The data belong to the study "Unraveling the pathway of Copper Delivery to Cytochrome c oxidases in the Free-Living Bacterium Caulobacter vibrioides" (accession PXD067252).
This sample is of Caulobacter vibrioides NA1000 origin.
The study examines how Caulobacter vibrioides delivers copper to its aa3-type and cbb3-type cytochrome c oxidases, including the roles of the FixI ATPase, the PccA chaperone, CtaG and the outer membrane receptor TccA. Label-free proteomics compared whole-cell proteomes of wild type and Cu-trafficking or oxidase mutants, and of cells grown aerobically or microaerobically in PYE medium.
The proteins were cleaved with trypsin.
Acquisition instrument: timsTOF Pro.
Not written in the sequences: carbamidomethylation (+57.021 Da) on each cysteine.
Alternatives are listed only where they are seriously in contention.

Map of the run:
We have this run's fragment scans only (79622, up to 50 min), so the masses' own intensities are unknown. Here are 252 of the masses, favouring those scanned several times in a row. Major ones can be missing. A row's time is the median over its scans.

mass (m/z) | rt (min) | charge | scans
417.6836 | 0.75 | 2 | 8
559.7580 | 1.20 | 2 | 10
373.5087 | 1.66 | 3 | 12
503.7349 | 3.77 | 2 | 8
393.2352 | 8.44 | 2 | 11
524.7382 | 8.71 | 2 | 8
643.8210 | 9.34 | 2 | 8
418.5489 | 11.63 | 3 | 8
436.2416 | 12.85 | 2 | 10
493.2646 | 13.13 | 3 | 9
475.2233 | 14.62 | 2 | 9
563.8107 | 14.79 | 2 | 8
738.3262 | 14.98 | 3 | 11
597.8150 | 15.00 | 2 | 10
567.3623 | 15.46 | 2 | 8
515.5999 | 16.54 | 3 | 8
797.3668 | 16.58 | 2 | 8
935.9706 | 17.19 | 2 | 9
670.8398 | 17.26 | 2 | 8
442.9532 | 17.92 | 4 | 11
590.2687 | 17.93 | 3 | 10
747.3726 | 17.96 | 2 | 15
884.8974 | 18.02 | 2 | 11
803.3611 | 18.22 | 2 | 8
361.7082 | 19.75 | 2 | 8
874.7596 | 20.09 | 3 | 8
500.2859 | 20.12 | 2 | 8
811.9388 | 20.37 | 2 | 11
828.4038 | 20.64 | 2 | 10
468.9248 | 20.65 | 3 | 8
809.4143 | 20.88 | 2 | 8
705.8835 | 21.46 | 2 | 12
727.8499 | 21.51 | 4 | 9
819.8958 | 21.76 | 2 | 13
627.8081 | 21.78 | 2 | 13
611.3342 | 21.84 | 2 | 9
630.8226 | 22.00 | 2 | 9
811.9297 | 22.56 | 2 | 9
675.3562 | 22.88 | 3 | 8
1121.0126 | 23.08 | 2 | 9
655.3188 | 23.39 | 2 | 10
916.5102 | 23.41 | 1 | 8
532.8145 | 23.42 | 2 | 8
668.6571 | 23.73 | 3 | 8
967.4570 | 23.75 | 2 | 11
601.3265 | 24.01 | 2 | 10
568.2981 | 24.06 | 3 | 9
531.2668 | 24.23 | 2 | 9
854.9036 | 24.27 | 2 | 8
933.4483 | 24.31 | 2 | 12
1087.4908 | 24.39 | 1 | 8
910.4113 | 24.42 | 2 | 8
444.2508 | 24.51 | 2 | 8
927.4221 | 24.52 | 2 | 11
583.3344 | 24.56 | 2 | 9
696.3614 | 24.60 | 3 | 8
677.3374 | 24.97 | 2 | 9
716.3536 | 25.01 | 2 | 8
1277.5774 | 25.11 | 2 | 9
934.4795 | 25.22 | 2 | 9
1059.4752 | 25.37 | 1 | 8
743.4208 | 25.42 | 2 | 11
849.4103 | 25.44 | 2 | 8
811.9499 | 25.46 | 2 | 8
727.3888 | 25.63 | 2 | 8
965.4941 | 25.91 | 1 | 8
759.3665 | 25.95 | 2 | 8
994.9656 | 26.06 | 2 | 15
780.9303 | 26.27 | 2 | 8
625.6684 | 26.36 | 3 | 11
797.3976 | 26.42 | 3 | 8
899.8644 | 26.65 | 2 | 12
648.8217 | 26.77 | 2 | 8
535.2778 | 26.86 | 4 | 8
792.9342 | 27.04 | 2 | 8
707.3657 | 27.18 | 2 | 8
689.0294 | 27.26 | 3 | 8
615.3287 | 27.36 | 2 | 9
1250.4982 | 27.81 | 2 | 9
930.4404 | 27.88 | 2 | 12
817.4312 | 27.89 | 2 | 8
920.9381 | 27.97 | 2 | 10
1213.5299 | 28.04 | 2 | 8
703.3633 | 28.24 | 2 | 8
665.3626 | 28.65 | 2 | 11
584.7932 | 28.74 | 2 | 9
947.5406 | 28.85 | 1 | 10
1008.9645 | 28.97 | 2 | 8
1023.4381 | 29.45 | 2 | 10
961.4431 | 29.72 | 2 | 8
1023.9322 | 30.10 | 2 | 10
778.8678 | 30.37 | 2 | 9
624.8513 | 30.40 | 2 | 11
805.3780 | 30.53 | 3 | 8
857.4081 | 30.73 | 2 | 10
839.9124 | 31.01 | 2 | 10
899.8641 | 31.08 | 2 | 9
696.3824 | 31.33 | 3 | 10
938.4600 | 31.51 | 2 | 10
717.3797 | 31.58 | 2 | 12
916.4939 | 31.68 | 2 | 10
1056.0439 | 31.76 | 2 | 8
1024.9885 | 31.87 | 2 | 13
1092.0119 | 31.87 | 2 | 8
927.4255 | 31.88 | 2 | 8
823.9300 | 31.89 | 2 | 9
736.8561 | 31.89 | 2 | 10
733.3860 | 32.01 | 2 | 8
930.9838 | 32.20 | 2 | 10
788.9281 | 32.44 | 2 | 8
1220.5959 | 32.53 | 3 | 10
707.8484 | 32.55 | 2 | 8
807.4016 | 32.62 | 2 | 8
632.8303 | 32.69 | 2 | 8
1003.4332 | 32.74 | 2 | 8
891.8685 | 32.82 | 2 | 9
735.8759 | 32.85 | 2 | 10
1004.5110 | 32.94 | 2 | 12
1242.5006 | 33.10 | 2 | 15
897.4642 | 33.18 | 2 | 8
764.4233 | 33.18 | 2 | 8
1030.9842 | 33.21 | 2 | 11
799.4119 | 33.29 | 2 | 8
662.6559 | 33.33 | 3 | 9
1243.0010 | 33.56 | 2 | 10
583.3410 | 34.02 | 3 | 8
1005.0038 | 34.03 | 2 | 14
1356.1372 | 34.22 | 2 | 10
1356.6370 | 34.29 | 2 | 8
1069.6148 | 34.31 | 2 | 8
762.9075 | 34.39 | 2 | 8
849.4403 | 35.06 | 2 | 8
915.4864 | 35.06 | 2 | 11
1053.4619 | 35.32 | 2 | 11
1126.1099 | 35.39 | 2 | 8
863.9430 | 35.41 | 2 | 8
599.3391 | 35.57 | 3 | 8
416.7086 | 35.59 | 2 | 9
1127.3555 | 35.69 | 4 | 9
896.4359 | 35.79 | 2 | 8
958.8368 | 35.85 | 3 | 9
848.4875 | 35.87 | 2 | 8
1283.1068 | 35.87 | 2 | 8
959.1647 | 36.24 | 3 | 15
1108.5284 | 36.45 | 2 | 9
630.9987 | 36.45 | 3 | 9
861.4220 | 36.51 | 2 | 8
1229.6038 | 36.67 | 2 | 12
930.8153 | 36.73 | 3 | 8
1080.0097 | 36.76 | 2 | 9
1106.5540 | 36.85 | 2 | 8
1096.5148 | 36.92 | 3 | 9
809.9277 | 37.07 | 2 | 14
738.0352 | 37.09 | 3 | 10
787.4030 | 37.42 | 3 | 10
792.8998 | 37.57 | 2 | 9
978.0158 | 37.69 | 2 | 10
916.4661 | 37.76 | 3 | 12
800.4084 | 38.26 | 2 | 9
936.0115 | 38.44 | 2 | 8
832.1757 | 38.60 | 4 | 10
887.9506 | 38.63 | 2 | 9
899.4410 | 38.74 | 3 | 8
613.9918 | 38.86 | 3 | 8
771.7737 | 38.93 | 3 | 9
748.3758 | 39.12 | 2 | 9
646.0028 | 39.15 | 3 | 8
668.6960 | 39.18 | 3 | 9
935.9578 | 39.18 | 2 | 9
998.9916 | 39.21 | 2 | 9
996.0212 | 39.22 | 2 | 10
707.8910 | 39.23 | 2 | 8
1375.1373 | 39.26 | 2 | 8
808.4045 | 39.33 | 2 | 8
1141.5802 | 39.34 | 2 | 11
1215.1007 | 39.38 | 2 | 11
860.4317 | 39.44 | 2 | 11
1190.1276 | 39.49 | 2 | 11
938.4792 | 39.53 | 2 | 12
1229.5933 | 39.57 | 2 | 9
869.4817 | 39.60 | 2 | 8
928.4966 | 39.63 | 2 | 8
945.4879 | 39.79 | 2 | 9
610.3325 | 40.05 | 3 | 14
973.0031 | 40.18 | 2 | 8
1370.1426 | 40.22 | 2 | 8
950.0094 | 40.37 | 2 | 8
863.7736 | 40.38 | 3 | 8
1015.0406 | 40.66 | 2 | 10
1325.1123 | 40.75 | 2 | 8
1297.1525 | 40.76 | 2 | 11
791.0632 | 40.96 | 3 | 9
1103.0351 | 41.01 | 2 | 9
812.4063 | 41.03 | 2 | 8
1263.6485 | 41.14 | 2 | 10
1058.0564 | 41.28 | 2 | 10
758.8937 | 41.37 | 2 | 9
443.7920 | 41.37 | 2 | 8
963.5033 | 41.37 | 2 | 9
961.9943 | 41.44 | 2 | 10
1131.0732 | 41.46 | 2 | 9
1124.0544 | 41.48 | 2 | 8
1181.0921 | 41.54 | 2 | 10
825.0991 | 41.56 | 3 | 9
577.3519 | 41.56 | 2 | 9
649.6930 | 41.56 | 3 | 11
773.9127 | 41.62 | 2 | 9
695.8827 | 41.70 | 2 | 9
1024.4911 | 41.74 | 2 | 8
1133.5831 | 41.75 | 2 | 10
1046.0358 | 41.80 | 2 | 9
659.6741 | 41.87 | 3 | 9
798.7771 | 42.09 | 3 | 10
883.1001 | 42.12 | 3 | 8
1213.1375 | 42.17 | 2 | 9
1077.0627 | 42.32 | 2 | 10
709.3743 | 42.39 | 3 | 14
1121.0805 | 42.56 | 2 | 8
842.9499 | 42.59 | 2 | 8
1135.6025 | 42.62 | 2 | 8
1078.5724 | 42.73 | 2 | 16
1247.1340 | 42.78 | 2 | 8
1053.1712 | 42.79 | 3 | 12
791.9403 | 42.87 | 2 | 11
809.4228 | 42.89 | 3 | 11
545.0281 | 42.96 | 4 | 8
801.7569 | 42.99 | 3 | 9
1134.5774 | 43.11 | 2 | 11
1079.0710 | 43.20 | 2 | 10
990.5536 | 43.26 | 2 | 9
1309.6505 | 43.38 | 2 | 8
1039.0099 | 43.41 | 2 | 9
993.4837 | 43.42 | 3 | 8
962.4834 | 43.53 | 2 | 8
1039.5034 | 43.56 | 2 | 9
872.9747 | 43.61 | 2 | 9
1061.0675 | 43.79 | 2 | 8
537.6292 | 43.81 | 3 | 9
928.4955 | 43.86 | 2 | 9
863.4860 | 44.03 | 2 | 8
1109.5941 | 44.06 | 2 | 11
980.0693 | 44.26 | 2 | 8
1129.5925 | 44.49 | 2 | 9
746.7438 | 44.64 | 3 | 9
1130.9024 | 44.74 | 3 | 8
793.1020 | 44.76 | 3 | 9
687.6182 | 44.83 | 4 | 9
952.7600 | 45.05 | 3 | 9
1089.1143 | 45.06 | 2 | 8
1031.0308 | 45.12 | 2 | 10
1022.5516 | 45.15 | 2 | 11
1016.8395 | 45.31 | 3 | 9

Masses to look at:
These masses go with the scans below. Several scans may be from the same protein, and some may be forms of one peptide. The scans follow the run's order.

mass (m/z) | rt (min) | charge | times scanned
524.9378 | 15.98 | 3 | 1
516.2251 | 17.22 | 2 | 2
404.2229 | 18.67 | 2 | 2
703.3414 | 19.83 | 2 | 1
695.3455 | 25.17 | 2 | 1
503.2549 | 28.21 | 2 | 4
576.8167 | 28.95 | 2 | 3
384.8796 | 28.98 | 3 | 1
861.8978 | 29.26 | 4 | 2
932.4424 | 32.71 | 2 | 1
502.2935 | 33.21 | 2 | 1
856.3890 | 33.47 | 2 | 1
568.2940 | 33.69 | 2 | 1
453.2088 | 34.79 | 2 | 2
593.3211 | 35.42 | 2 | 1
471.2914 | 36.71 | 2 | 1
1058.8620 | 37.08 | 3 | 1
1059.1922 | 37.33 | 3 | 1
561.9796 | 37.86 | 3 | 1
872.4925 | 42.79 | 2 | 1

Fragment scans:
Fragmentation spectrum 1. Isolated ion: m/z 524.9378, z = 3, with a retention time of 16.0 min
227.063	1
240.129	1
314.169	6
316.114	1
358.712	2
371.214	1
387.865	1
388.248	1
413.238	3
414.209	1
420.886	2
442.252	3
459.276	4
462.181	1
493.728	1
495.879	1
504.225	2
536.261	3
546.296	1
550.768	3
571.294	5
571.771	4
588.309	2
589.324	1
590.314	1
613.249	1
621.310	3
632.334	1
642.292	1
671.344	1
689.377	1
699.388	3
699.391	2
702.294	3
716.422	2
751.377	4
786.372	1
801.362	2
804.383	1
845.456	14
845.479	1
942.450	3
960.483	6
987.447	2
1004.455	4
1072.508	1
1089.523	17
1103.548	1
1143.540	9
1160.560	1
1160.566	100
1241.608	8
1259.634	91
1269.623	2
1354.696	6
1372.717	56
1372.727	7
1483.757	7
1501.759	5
Assignments:
y3+ +GRR: 388.248
y4+ +A: 459.276
y6+ +KE: 716.422
y6++: 358.712
y7+ +E: 845.456
y8+ +D: 960.483
y9+ +E: 1089.523
y10+ +A: 1160.566
y11+ +V: 1259.634
y12+ +I: 1372.717
y13+ +E: 1501.759
y13++: 751.377
b3+ +AEI: 314.169
b4+ +V: 413.238
y3-NH3+: 371.214
y4-NH3+: 442.252
y5-NH3+: 571.294
y6-NH3+: 699.388
y9-NH3+: 1072.508
y9-H2O++: 536.261
y10-NH3+: 1143.540
y10-H2O++: 571.771
y11-H2O+: 1241.608
y11-H2O++: 621.310
y12-H2O+: 1354.696
y13-H2O+: 1483.757
int. AED: 316.114
int. EAGR: 414.209
First choice: AEIVAEDEKEAGRR (prob. 0.99)
Source protein: 3-dehydroquinate synthase (aroB, B8H332)

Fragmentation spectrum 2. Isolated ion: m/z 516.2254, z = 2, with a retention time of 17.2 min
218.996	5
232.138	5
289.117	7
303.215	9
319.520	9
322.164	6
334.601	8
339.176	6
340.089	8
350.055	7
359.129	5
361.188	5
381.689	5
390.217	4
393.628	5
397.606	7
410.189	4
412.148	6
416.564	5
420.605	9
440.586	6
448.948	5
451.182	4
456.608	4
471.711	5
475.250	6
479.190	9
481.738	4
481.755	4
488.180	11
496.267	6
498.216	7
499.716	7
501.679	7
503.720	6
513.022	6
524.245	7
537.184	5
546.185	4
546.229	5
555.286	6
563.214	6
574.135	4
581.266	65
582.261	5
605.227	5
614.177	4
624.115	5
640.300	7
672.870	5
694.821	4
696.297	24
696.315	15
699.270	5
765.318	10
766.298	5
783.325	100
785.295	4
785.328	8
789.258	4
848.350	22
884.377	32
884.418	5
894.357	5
Assignments:
y2+ +GR: 232.138
y3+ +E: 361.188
y4+ +Y: 524.245
y5+ +G: 581.266
y6+ +D: 696.297
y7+ +S: 783.325
y8+ +T: 884.377
b4+: 451.182
y7-H2O+: 765.318
y7-NH3+: 766.298
First choice: FTSDGYEGR (prob. 0.99)
Source protein: TonB-dependent receptor (CCNA_00214, A0A0H3C421)

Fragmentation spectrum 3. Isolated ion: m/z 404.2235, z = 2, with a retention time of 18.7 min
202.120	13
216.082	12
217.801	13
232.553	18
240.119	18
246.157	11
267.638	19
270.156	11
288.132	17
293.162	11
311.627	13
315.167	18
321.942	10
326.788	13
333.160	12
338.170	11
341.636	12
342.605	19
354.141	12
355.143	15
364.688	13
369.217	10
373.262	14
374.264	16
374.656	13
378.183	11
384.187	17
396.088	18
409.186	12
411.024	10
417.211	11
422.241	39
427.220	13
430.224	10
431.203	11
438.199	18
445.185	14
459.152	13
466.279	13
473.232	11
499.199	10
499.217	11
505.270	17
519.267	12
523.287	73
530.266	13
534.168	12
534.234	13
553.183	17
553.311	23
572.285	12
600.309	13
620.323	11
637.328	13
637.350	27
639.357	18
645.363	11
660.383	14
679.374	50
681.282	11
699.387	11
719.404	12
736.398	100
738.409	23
Assignments:
y3+ +QFK: 422.241
y4+ +T: 523.287
y6+ +GV: 679.374
y7+ +G: 736.398
y4-H2O+: 505.270
int. GGVT: 315.167
First choice: AGGVTQFK (prob. 0.95)
Source protein: Bifunctional glutamine synthetase adenylyltransferase/adenylyl-removing enzyme (glnE, Q9A4S7)

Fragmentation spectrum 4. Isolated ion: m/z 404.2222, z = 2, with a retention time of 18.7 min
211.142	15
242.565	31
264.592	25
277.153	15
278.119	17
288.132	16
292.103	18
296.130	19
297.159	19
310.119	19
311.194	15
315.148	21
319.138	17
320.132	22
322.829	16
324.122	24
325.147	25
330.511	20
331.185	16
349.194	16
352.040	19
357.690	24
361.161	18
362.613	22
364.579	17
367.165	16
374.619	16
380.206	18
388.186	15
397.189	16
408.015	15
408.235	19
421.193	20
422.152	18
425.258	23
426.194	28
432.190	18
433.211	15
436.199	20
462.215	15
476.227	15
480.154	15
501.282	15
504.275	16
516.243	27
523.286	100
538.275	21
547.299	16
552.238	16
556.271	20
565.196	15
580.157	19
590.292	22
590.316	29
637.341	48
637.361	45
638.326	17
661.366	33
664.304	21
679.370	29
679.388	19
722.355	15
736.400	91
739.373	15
Same precursor as scan 3 and at about the same time. Recurring here: scan 3's y4+, y6+ and y7+.
Assignments:
y4+: 523.286
y6+ +GV: 679.370
y7+ +G: 736.400
y2-NH3+: 277.153
y6-H2O+: 661.366
y6-H2O++: 331.185
First choice: AGGVTQFK (prob. 0.90)
Source protein: Bifunctional glutamine synthetase adenylyltransferase/adenylyl-removing enzyme (glnE, Q9A4S7)

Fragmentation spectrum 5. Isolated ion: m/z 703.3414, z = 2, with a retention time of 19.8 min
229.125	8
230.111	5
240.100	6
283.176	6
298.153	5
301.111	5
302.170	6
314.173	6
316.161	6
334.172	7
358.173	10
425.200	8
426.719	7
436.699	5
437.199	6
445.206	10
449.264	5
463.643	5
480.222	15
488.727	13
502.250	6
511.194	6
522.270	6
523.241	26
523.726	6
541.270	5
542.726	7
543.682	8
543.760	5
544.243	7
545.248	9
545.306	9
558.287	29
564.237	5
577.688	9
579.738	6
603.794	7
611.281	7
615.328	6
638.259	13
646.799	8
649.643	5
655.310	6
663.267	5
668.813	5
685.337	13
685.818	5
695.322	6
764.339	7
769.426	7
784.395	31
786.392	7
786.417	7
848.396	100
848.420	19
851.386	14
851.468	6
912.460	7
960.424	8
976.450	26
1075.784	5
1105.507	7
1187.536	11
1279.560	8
Assignments:
y6+: 638.259
y8+ +PI: 848.396
y9+ +Q: 976.450
y9++: 488.727
y12++ +STQ: 646.799
b3+ +IST: 302.170
b5+ +QQ: 558.287
y8-CH4SO+: 784.395
y9-NH3++: 480.222
y10-H2O++: 543.760
y10-NH3++: 544.243
y11-H2O+: 1187.536
b5-NH3+: 541.270
int. TQQ: 358.173
int. STQQ: 445.206
First choice: ISTQQPIDGM(+15.99)SGR (prob. 0.90)
Source protein: TonB-dependent receptor (CCNA_00214, A0A0H3C421)

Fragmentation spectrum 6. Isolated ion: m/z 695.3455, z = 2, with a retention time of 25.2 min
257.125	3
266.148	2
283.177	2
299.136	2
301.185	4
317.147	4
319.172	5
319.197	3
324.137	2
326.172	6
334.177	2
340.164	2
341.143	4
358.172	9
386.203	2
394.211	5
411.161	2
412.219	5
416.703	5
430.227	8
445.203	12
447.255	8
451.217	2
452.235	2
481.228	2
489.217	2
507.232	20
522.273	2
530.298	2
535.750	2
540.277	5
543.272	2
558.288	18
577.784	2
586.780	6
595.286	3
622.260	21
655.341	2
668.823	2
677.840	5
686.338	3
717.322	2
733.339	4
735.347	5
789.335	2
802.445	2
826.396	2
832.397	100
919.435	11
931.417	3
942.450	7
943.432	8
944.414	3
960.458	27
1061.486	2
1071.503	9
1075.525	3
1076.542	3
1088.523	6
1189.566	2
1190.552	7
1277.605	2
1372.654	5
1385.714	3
Compared with scan 5, the neutral mass is about 15.99 Da lighter. Recurring here: scan 5's b5+. Moved by the same mass: scan 5's y6+ to 622.260, y8+ to 832.397, y9+ to 960.458.
Assignments:
y3+ +SGR: 319.172
y5+ +GM: 507.232
y6+ +D: 622.260
y7+ +I: 735.347
y8+ +P: 832.397
y8++: 416.703
y9+ +Q: 960.458
y10+ +Q: 1088.523
y11+ +T: 1189.566
y11++: 595.286
b4+: 430.227
b5+ +Q: 558.288
b6+ +P: 655.341
b10+: 1071.503
y9-H2O+: 942.450
y9-NH3+: 943.432
y10-H2O++: 535.750
y11-NH3++: 586.780
b4-H2O+: 412.219
b5-H2O+: 540.277
p-H2O++: 686.338
int. QQ: 257.125
int. STQ-H2O: 299.136
int. STQ: 317.147
int. PID: 326.172
int. TQQ-H2O: 340.164
int. TQQ: 358.172
int. STQQ: 445.203
First choice: ISTQQPIDGMSGR (prob. 0.99)
Source protein: TonB-dependent receptor (CCNA_00214, A0A0H3C421)

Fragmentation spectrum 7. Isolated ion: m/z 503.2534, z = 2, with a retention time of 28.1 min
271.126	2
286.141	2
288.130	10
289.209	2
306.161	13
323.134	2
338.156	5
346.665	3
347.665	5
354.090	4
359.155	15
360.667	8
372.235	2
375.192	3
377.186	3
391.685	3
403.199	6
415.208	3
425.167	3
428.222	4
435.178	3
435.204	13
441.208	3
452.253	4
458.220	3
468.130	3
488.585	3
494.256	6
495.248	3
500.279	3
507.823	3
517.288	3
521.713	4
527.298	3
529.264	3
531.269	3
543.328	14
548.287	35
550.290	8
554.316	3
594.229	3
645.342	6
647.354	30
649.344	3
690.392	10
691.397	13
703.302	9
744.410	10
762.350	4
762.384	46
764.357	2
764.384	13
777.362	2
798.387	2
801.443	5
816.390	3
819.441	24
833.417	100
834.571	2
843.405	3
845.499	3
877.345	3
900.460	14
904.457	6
Assignments:
y2+ +MR: 306.161
y3+ +E: 435.204
y4+ +I: 548.287
y5+ +V: 647.354
y6+ +D: 762.384
y7+ +A: 833.417
y8+ +A: 904.457
b4+: 359.155
b5+ +V: 458.220
y7-NH3+: 816.390
p-H2O++: 494.256
int. ADV: 286.141
First choice: TAADVIEMR (prob. 0.99)
Source protein: Bifunctional glutamine synthetase adenylyltransferase/adenylyl-removing enzyme (glnE, Q9A4S7)

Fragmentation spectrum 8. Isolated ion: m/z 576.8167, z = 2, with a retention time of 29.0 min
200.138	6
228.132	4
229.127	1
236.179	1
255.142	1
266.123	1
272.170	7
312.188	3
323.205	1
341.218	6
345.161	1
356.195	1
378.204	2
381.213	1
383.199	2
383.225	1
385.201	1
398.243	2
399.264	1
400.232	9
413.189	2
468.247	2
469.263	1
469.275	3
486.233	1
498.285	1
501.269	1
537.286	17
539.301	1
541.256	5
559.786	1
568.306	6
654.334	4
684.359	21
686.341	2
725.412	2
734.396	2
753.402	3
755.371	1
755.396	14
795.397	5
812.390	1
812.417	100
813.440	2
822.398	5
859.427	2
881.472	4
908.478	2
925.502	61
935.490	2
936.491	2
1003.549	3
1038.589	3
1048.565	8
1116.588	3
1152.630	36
Assignments:
y2+ +PR: 272.170
y3+ +Q: 400.232
y4+ +H: 537.286
y5+ +F: 684.359
y6+ +A: 755.396
y6++: 378.204
y7+ +G: 812.417
y8+ +I: 925.502
y9+ +L: 1038.589
b2+ +NL: 228.132
b3+ +I: 341.218
b4+ +G: 398.243
b5+ +A: 469.275
b7+ +FH: 753.402
b8+ +Q: 881.472
y2-NH3+: 255.142
y3-NH3+: 383.199
y7-NH3+: 795.397
y8-NH3+: 908.478
b3-H2O+: 323.205
b4-NH3+: 381.213
a2+: 200.138
a7+: 725.412
p-NH3++: 568.306
p+: 1152.630
int. HQ: 266.123
First choice: NLIGAFHQPR (prob. 0.99)
Source protein: 3-dehydroquinate synthase (aroB, B8H332)

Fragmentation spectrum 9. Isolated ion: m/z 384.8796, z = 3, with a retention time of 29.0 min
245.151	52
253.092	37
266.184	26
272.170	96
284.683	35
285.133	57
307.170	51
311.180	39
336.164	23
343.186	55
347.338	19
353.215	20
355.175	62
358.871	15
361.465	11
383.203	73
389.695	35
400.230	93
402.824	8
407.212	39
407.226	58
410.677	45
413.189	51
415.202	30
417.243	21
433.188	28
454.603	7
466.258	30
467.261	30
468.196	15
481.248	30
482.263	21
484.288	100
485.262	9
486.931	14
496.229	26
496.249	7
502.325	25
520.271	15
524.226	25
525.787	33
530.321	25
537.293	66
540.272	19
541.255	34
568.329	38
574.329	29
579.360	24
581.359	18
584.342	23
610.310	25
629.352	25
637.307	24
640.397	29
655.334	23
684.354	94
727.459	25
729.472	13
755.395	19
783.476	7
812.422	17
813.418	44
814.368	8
The same neutral mass as scan 8, at another charge and at about the same time. Shared peaks include that scan's y2+, y3+, y4+, y5+, y6+ and y7+.
Assignments:
y2+ +PR: 272.170
y3+ +Q: 400.230
y4+ +H: 537.293
y5+ +F: 684.354
y6+ +A: 755.395
y7+ +G: 812.422
y3-NH3+: 383.203
y4-NH3+: 520.271
b9-NH3++: 481.248
First choice: NLIGAFHQPR (prob. 0.99)
Source protein: 3-dehydroquinate synthase (aroB, B8H332)

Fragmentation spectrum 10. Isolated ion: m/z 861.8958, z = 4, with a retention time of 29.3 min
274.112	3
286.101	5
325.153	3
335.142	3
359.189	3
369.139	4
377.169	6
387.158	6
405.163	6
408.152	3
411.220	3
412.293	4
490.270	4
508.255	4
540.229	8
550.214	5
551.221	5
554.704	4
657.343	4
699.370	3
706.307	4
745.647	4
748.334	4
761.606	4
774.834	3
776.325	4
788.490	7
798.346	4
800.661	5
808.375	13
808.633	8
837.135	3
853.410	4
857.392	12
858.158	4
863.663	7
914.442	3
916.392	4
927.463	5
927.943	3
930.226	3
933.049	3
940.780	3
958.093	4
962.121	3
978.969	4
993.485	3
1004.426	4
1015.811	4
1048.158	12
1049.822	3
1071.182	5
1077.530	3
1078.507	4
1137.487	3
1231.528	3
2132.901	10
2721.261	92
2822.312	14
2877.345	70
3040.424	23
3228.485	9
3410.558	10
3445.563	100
Assignments:
y8+: 788.490
y26+: 2721.261
y27+++ +V: 940.780
y28+ +G: 2877.345
y29+ +Y: 3040.424
y31+ +ST: 3228.485
b4+: 405.163
b21+: 2132.901
y4-H2O+: 412.293
b3-H2O+: 286.101
b5-H2O+: 550.214
b7-H2O+: 706.307
a4+: 377.169
p-H2O++++: 857.392
First choice: TDSTYGVPGHAHEHEGEAEAGHEEESAVTIGLK (prob. 0.90)
Source protein: TonB-dependent receptor (CCNA_00214, A0A0H3C421)

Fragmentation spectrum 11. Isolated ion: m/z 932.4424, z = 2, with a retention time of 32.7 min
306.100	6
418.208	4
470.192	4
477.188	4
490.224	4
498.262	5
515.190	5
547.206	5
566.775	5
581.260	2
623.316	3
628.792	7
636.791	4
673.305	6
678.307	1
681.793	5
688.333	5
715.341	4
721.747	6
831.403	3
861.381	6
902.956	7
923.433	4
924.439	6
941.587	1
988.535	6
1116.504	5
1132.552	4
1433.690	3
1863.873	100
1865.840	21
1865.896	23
Assignments:
y4+: 418.208
y5+ +Y: 581.260
y7+ +LH: 831.403
y10+ +EAT: 1132.552
y10++: 566.775
y11++ +L: 623.316
y13+ +TS: 1433.690
b8+: 861.381
p-H2O++: 923.433
p+: 1863.873
First choice: EETATSLEATLHYGGER (prob. 0.90)
Source protein: TonB-dependent receptor (CCNA_00214, A0A0H3C421)

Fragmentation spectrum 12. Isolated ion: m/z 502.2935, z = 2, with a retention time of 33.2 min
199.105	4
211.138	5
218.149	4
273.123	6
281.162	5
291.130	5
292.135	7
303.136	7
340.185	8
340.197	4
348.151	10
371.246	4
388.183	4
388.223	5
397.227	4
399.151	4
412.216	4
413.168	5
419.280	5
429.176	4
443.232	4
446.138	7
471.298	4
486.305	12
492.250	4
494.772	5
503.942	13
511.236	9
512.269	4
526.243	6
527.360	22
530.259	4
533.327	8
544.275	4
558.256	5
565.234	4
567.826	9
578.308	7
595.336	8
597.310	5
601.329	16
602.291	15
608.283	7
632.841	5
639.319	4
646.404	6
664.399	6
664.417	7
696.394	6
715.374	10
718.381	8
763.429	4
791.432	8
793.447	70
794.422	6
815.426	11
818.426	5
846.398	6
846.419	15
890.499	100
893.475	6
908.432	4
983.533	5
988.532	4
Assignments:
y5+: 533.327
y6+ +Y: 696.394
y7+ +P: 793.447
y7++: 397.227
y8+ +P: 890.499
y6-NH3++: 340.185
y7-H2O++: 388.223
int. PPYSV: 544.275
First choice: IPPYSVSLK (prob. 0.98)
Source protein: TonB-dependent receptor (CCNA_00214, A0A0H3C421)

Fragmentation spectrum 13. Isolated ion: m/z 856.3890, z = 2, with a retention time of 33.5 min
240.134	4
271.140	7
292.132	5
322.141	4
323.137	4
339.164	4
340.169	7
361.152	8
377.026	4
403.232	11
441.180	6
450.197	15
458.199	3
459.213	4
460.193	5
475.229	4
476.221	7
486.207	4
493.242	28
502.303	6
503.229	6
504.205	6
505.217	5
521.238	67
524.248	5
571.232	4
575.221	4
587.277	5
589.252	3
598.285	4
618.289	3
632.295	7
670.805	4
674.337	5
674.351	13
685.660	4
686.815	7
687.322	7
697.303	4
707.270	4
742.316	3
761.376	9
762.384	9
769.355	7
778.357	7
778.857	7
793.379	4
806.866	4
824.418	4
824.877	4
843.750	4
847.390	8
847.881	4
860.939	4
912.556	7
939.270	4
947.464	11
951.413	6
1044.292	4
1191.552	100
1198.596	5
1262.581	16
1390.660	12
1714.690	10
Assignments:
y3+ +EVR: 403.232
y4+ +V: 502.303
y6+ +GD: 674.351
y7+ +S: 761.376
y8+ +W: 947.464
y10+ +PM(+15.99): 1191.552
y11+ +A: 1262.581
y12+ +Q: 1390.660
b3+ +ASY: 322.141
b4+ +Q: 450.197
b5+ +A: 521.238
b6+ +P: 618.289
b8+ +M(+15.99)W: 951.413
y10-H2O++: 587.277
y11-CH4SO+: 1198.596
y12-H2O++: 686.815
y12-NH3++: 687.322
b5-H2O+: 503.229
b5-NH3+: 504.205
a5+: 493.242
p-H2O++: 847.390
p-NH3++: 847.881
int. YQ: 292.132
First choice: ASYQAPM(+15.99)WSGDVEVR (prob. 0.99)
Source protein: TonB-dependent receptor (CCNA_00214, A0A0H3C421)

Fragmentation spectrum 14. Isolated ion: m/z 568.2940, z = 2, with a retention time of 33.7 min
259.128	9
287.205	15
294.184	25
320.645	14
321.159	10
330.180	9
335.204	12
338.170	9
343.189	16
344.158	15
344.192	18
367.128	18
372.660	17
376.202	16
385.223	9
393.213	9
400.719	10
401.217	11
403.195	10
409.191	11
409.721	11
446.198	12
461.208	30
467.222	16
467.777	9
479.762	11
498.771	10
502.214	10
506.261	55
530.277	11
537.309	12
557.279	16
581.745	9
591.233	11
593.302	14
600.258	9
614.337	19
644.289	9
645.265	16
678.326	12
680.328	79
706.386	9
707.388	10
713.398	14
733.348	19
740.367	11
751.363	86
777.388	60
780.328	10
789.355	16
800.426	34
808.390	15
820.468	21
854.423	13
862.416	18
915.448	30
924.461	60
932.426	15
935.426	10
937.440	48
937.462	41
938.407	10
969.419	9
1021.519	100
Assignments:
y2+ +FK: 294.184
y4+ +PD: 506.261
y5+ +S: 593.302
y6+ +S: 680.328
y7+ +A: 751.363
y8+ +W: 937.440
b3+ +VVW: 385.223
y7-H2O+: 733.348
First choice: VVWASSPDFK (prob. 0.99)
Source protein: Bifunctional glutamine synthetase adenylyltransferase/adenylyl-removing enzyme (glnE, Q9A4S7)

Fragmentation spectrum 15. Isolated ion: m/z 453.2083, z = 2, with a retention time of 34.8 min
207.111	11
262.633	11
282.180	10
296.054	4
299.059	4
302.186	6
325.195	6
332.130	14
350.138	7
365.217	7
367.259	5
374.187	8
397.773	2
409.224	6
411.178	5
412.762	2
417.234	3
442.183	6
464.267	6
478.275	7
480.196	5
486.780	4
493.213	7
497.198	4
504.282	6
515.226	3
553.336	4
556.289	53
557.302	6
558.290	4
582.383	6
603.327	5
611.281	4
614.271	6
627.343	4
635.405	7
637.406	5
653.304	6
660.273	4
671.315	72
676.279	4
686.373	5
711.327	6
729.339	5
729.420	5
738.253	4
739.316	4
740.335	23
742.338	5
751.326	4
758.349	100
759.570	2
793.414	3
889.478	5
Assignments:
y3+ +FSR: 409.224
y4+ +F: 556.289
y5+ +D: 671.315
y6+ +S: 758.349
b3+ +FSD: 350.138
b4+ +F: 497.198
y5-H2O+: 653.304
y6-H2O+: 740.335
b3-H2O+: 332.130
a2+: 207.111
First choice: FSDFFSR (prob. 0.90)
Source protein: Bifunctional glutamine synthetase adenylyltransferase/adenylyl-removing enzyme (glnE, Q9A4S7)

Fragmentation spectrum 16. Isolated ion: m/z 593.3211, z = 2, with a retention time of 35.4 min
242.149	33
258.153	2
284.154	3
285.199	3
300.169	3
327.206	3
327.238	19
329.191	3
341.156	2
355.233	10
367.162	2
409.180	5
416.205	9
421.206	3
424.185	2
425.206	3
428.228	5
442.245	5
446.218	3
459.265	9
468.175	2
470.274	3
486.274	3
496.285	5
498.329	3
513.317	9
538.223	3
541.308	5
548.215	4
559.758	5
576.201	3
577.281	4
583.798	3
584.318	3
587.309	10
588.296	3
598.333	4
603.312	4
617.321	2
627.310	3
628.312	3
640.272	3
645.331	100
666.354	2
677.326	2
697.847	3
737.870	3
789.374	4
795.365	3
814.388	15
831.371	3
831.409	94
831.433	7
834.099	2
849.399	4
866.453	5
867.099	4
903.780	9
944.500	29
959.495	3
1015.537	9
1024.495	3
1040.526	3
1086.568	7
Assignments:
y4+: 459.265
y6+ +GE: 645.331
y7+ +W: 831.409
y7++: 416.205
y8+ +L: 944.500
y9+ +A: 1015.537
y10+ +A: 1086.568
b3+ +VAA: 242.149
b4+ +L: 355.233
b5+ +W: 541.308
b6+ +G: 598.333
y4-NH3+: 442.245
y6-H2O+: 627.310
y6-NH3+: 628.312
y7-NH3+: 814.388
a4+: 327.238
a5+: 513.317
p-H2O++: 584.318
int. LW: 300.169
int. ALWG: 428.228
First choice: VAALWGEGNLR (prob. 0.99)
Source protein: Bifunctional glutamine synthetase adenylyltransferase/adenylyl-removing enzyme (glnE, Q9A4S7)

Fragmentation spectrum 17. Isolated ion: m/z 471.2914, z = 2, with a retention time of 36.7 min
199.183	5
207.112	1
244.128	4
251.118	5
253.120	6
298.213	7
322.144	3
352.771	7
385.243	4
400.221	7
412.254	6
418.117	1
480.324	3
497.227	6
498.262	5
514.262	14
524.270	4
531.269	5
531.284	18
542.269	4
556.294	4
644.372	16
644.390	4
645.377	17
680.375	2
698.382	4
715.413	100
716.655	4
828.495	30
Assignments:
y4+: 531.284
y5+ +L: 644.372
y6+ +A: 715.413
y7+ +L: 828.495
b3+ +LLA: 298.213
y3-NH3+: 400.221
y4-NH3+: 514.262
y6-NH3+: 698.382
a2+: 199.183
int. LALN: 412.254
First choice: LLALNLER (prob. 0.99)
Source protein: 3-dehydroquinate synthase (aroB, B8H332)

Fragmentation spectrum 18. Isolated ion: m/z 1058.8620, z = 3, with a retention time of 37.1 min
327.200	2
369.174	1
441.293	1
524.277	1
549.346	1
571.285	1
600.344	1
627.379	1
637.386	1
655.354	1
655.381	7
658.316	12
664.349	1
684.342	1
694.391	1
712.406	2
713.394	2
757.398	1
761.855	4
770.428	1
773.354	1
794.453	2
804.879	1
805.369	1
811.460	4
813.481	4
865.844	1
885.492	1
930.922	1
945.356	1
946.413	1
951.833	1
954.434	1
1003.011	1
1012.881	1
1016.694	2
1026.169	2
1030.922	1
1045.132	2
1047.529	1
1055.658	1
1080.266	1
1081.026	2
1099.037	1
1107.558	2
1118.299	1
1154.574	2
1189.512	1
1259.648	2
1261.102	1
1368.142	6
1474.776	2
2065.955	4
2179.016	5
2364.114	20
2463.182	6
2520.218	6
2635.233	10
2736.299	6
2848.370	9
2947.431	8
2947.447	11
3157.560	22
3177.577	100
Assignments:
y6+: 658.316
y7+ +D: 773.354
y15++: 804.879
y20+: 2065.955
y21+ +I: 2179.016
y23+ +GQ: 2364.114
y24+ +V: 2463.182
y25+ +G: 2520.218
y27++ +TN: 1368.142
y28+ +L: 2848.370
y29+ +V: 2947.447
b3+ +VQV: 327.200
b6+ +LTN: 655.381
b7+ +G: 712.406
b8+ +V: 811.460
y21-H2O++: 1081.026
b7-H2O+: 694.391
b8-NH3+: 794.453
First choice: VQVLTNGVGQIDASALSPDHQVATDPGEAER (prob. 0.90)
Source protein: TonB-dependent receptor (CCNA_00214, A0A0H3C421)

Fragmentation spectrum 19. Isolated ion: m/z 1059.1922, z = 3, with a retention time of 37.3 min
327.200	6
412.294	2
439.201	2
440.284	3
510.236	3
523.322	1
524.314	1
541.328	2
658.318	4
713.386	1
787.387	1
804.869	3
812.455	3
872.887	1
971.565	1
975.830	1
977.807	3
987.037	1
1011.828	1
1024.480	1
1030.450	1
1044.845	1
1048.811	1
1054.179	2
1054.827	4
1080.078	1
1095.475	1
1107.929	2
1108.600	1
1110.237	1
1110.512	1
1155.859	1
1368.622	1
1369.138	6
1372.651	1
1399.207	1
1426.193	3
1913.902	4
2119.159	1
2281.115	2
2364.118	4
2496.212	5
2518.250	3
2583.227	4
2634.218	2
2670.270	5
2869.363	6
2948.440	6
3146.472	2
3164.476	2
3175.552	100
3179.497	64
Against scan 18, this peptide measures about 0.99 Da heavier. The peaks in common include that scan's b3+, y6+, y15++ and y23+. Shifted by that mass: that scan's b7+ to 713.386, b8+ to 812.455, y29+ to 2948.440.
Assignments:
y6+: 658.318
y15++: 804.869
y23+: 2364.118
y29+: 2948.440
b3+ +VQV: 327.200
b4+ +L: 440.284
b7+ +TN(+0.98)G: 713.386
b8+ +V: 812.455
b25+: 2518.250
y20-H2O++: 1024.480
b5-H2O+: 523.322
b5-NH3+: 524.314
a4+: 412.294
p+: 3175.552
First choice: VQVLTN(+0.98)GVGQIDASALSPDHQVATDPGEAER (prob. 0.85); another sequence or form (prob. 0.15)
Source protein: TonB-dependent receptor (CCNA_00214, A0A0H3C421)

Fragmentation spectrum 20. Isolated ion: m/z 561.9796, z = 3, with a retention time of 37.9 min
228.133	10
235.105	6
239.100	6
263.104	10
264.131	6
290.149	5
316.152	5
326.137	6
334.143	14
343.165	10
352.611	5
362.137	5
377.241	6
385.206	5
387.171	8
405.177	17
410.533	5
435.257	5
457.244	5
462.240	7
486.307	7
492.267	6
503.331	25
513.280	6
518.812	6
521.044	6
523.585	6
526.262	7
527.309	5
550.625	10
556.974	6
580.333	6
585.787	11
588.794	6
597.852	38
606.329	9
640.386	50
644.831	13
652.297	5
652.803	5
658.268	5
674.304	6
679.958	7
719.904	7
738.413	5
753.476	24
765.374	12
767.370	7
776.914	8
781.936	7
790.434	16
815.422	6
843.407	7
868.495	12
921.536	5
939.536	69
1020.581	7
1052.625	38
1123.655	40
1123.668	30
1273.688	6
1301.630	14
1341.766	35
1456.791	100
Assignments:
y4+: 503.331
y5+ +H: 640.386
y6+ +I: 753.476
y6++: 377.241
y7+ +D: 868.495
y8+ +A: 939.536
y9+ +I: 1052.625
y10+ +A: 1123.655
y11++ +A: 597.852
y12+ +F: 1341.766
y13+ +D: 1456.791
b2+ +NL: 228.133
b3+ +D: 343.165
y4-NH3+: 486.307
y8-H2O+: 921.536
y13-H2O++: 719.904
b3-NH3+: 326.137
int. DF: 263.104
int. FAA: 290.149
int. DFAA: 405.177
First choice: NLDFAAIADIHSIKR (prob. 0.99)
Source protein: Bifunctional glutamine synthetase adenylyltransferase/adenylyl-removing enzyme (glnE, Q9A4S7)

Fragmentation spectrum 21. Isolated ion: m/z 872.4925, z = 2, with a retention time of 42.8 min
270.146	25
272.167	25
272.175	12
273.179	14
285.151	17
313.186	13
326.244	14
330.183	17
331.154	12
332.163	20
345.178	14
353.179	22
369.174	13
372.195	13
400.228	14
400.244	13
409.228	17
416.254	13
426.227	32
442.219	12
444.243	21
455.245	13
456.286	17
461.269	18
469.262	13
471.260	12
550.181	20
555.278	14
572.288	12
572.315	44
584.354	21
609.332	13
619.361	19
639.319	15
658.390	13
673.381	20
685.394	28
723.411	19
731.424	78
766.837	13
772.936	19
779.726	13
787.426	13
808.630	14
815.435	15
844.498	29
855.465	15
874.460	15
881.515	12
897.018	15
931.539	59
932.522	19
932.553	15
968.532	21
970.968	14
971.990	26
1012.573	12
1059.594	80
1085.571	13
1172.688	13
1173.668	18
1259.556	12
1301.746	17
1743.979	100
Assignments:
y2+ +PR: 272.175
y3+ +Q: 400.228
y4+ +A: 471.260
y5+ +L: 584.354
y6+ +F: 731.424
y7+ +L: 844.498
y8+ +S: 931.539
y9+ +Q: 1059.594
y10+ +I: 1172.688
b4+: 345.178
b5+ +V: 444.243
b6+ +Q: 572.315
b7+ +I: 685.394
b3-H2O+: 270.146
b5-H2O+: 426.227
b6-NH3+: 555.278
a5+: 416.254
p+: 1743.979
int. LAQ: 313.186
First choice: LSSGVQIQSLFLAQPR (prob. 0.99)
Source protein: Bifunctional glutamine synthetase adenylyltransferase/adenylyl-removing enzyme (glnE, Q9A4S7)

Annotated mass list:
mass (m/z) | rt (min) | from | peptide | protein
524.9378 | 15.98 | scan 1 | AEIVAEDEKEAGRR | aroB
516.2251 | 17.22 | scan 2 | FTSDGYEGR | TonB-dependent receptor (A0A0H3C421)
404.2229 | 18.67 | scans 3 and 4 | AGGVTQFK | glnE
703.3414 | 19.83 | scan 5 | ISTQQPIDGM(+15.99)SGR | TonB-dependent receptor (A0A0H3C421)
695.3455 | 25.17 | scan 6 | ISTQQPIDGMSGR | TonB-dependent receptor (A0A0H3C421)
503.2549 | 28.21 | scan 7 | TAADVIEMR | glnE
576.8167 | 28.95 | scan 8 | NLIGAFHQPR | aroB
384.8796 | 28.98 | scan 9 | NLIGAFHQPR | aroB
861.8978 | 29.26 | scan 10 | TDSTYGVPGHAHEHEGEAEAGHEEESAVTIGLK | TonB-dependent receptor (A0A0H3C421)
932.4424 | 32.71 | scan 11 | EETATSLEATLHYGGER | TonB-dependent receptor (A0A0H3C421)
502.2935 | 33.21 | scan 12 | IPPYSVSLK | TonB-dependent receptor (A0A0H3C421)
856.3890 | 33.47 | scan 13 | ASYQAPM(+15.99)WSGDVEVR | TonB-dependent receptor (A0A0H3C421)
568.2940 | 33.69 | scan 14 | VVWASSPDFK | glnE
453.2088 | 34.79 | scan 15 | FSDFFSR | glnE
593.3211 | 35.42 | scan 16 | VAALWGEGNLR | glnE
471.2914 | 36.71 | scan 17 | LLALNLER | aroB
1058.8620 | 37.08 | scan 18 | VQVLTNGVGQIDASALSPDHQVATDPGEAER | TonB-dependent receptor (A0A0H3C421)
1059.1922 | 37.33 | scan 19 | VQVLTN(+0.98)GVGQIDASALSPDHQVATDPGEAER | TonB-dependent receptor (A0A0H3C421)
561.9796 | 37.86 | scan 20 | NLDFAAIADIHSIKR | glnE
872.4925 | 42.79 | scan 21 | LSSGVQIQSLFLAQPR | glnE

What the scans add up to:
- Scans 1, 8, 9 and 17: 3 peptides of 3-dehydroquinate synthase (aroB, B8H332). These scans cover residues 91-98, 155-164 and 230-243 of its 370 residues.
- Scans 2, 5, 6, 10, 11, 12, 13, 18 and 19: 7 peptides of TonB-dependent receptor (CCNA_00214, A0A0H3C421). These scans cover residues 107-137, 165-177, 272-304, 347-355, 487-503 and 583-606 of its 681 residues.
- Scans 3, 4, 7, 14, 15, 16, 20 and 21: 7 peptides of Bifunctional glutamine synthetase adenylyltransferase/adenylyl-removing enzyme (glnE, Q9A4S7). These scans cover residues 326-340, 447-457, 565-587, 813-822, 842-850 and 956-963 of its 986 residues.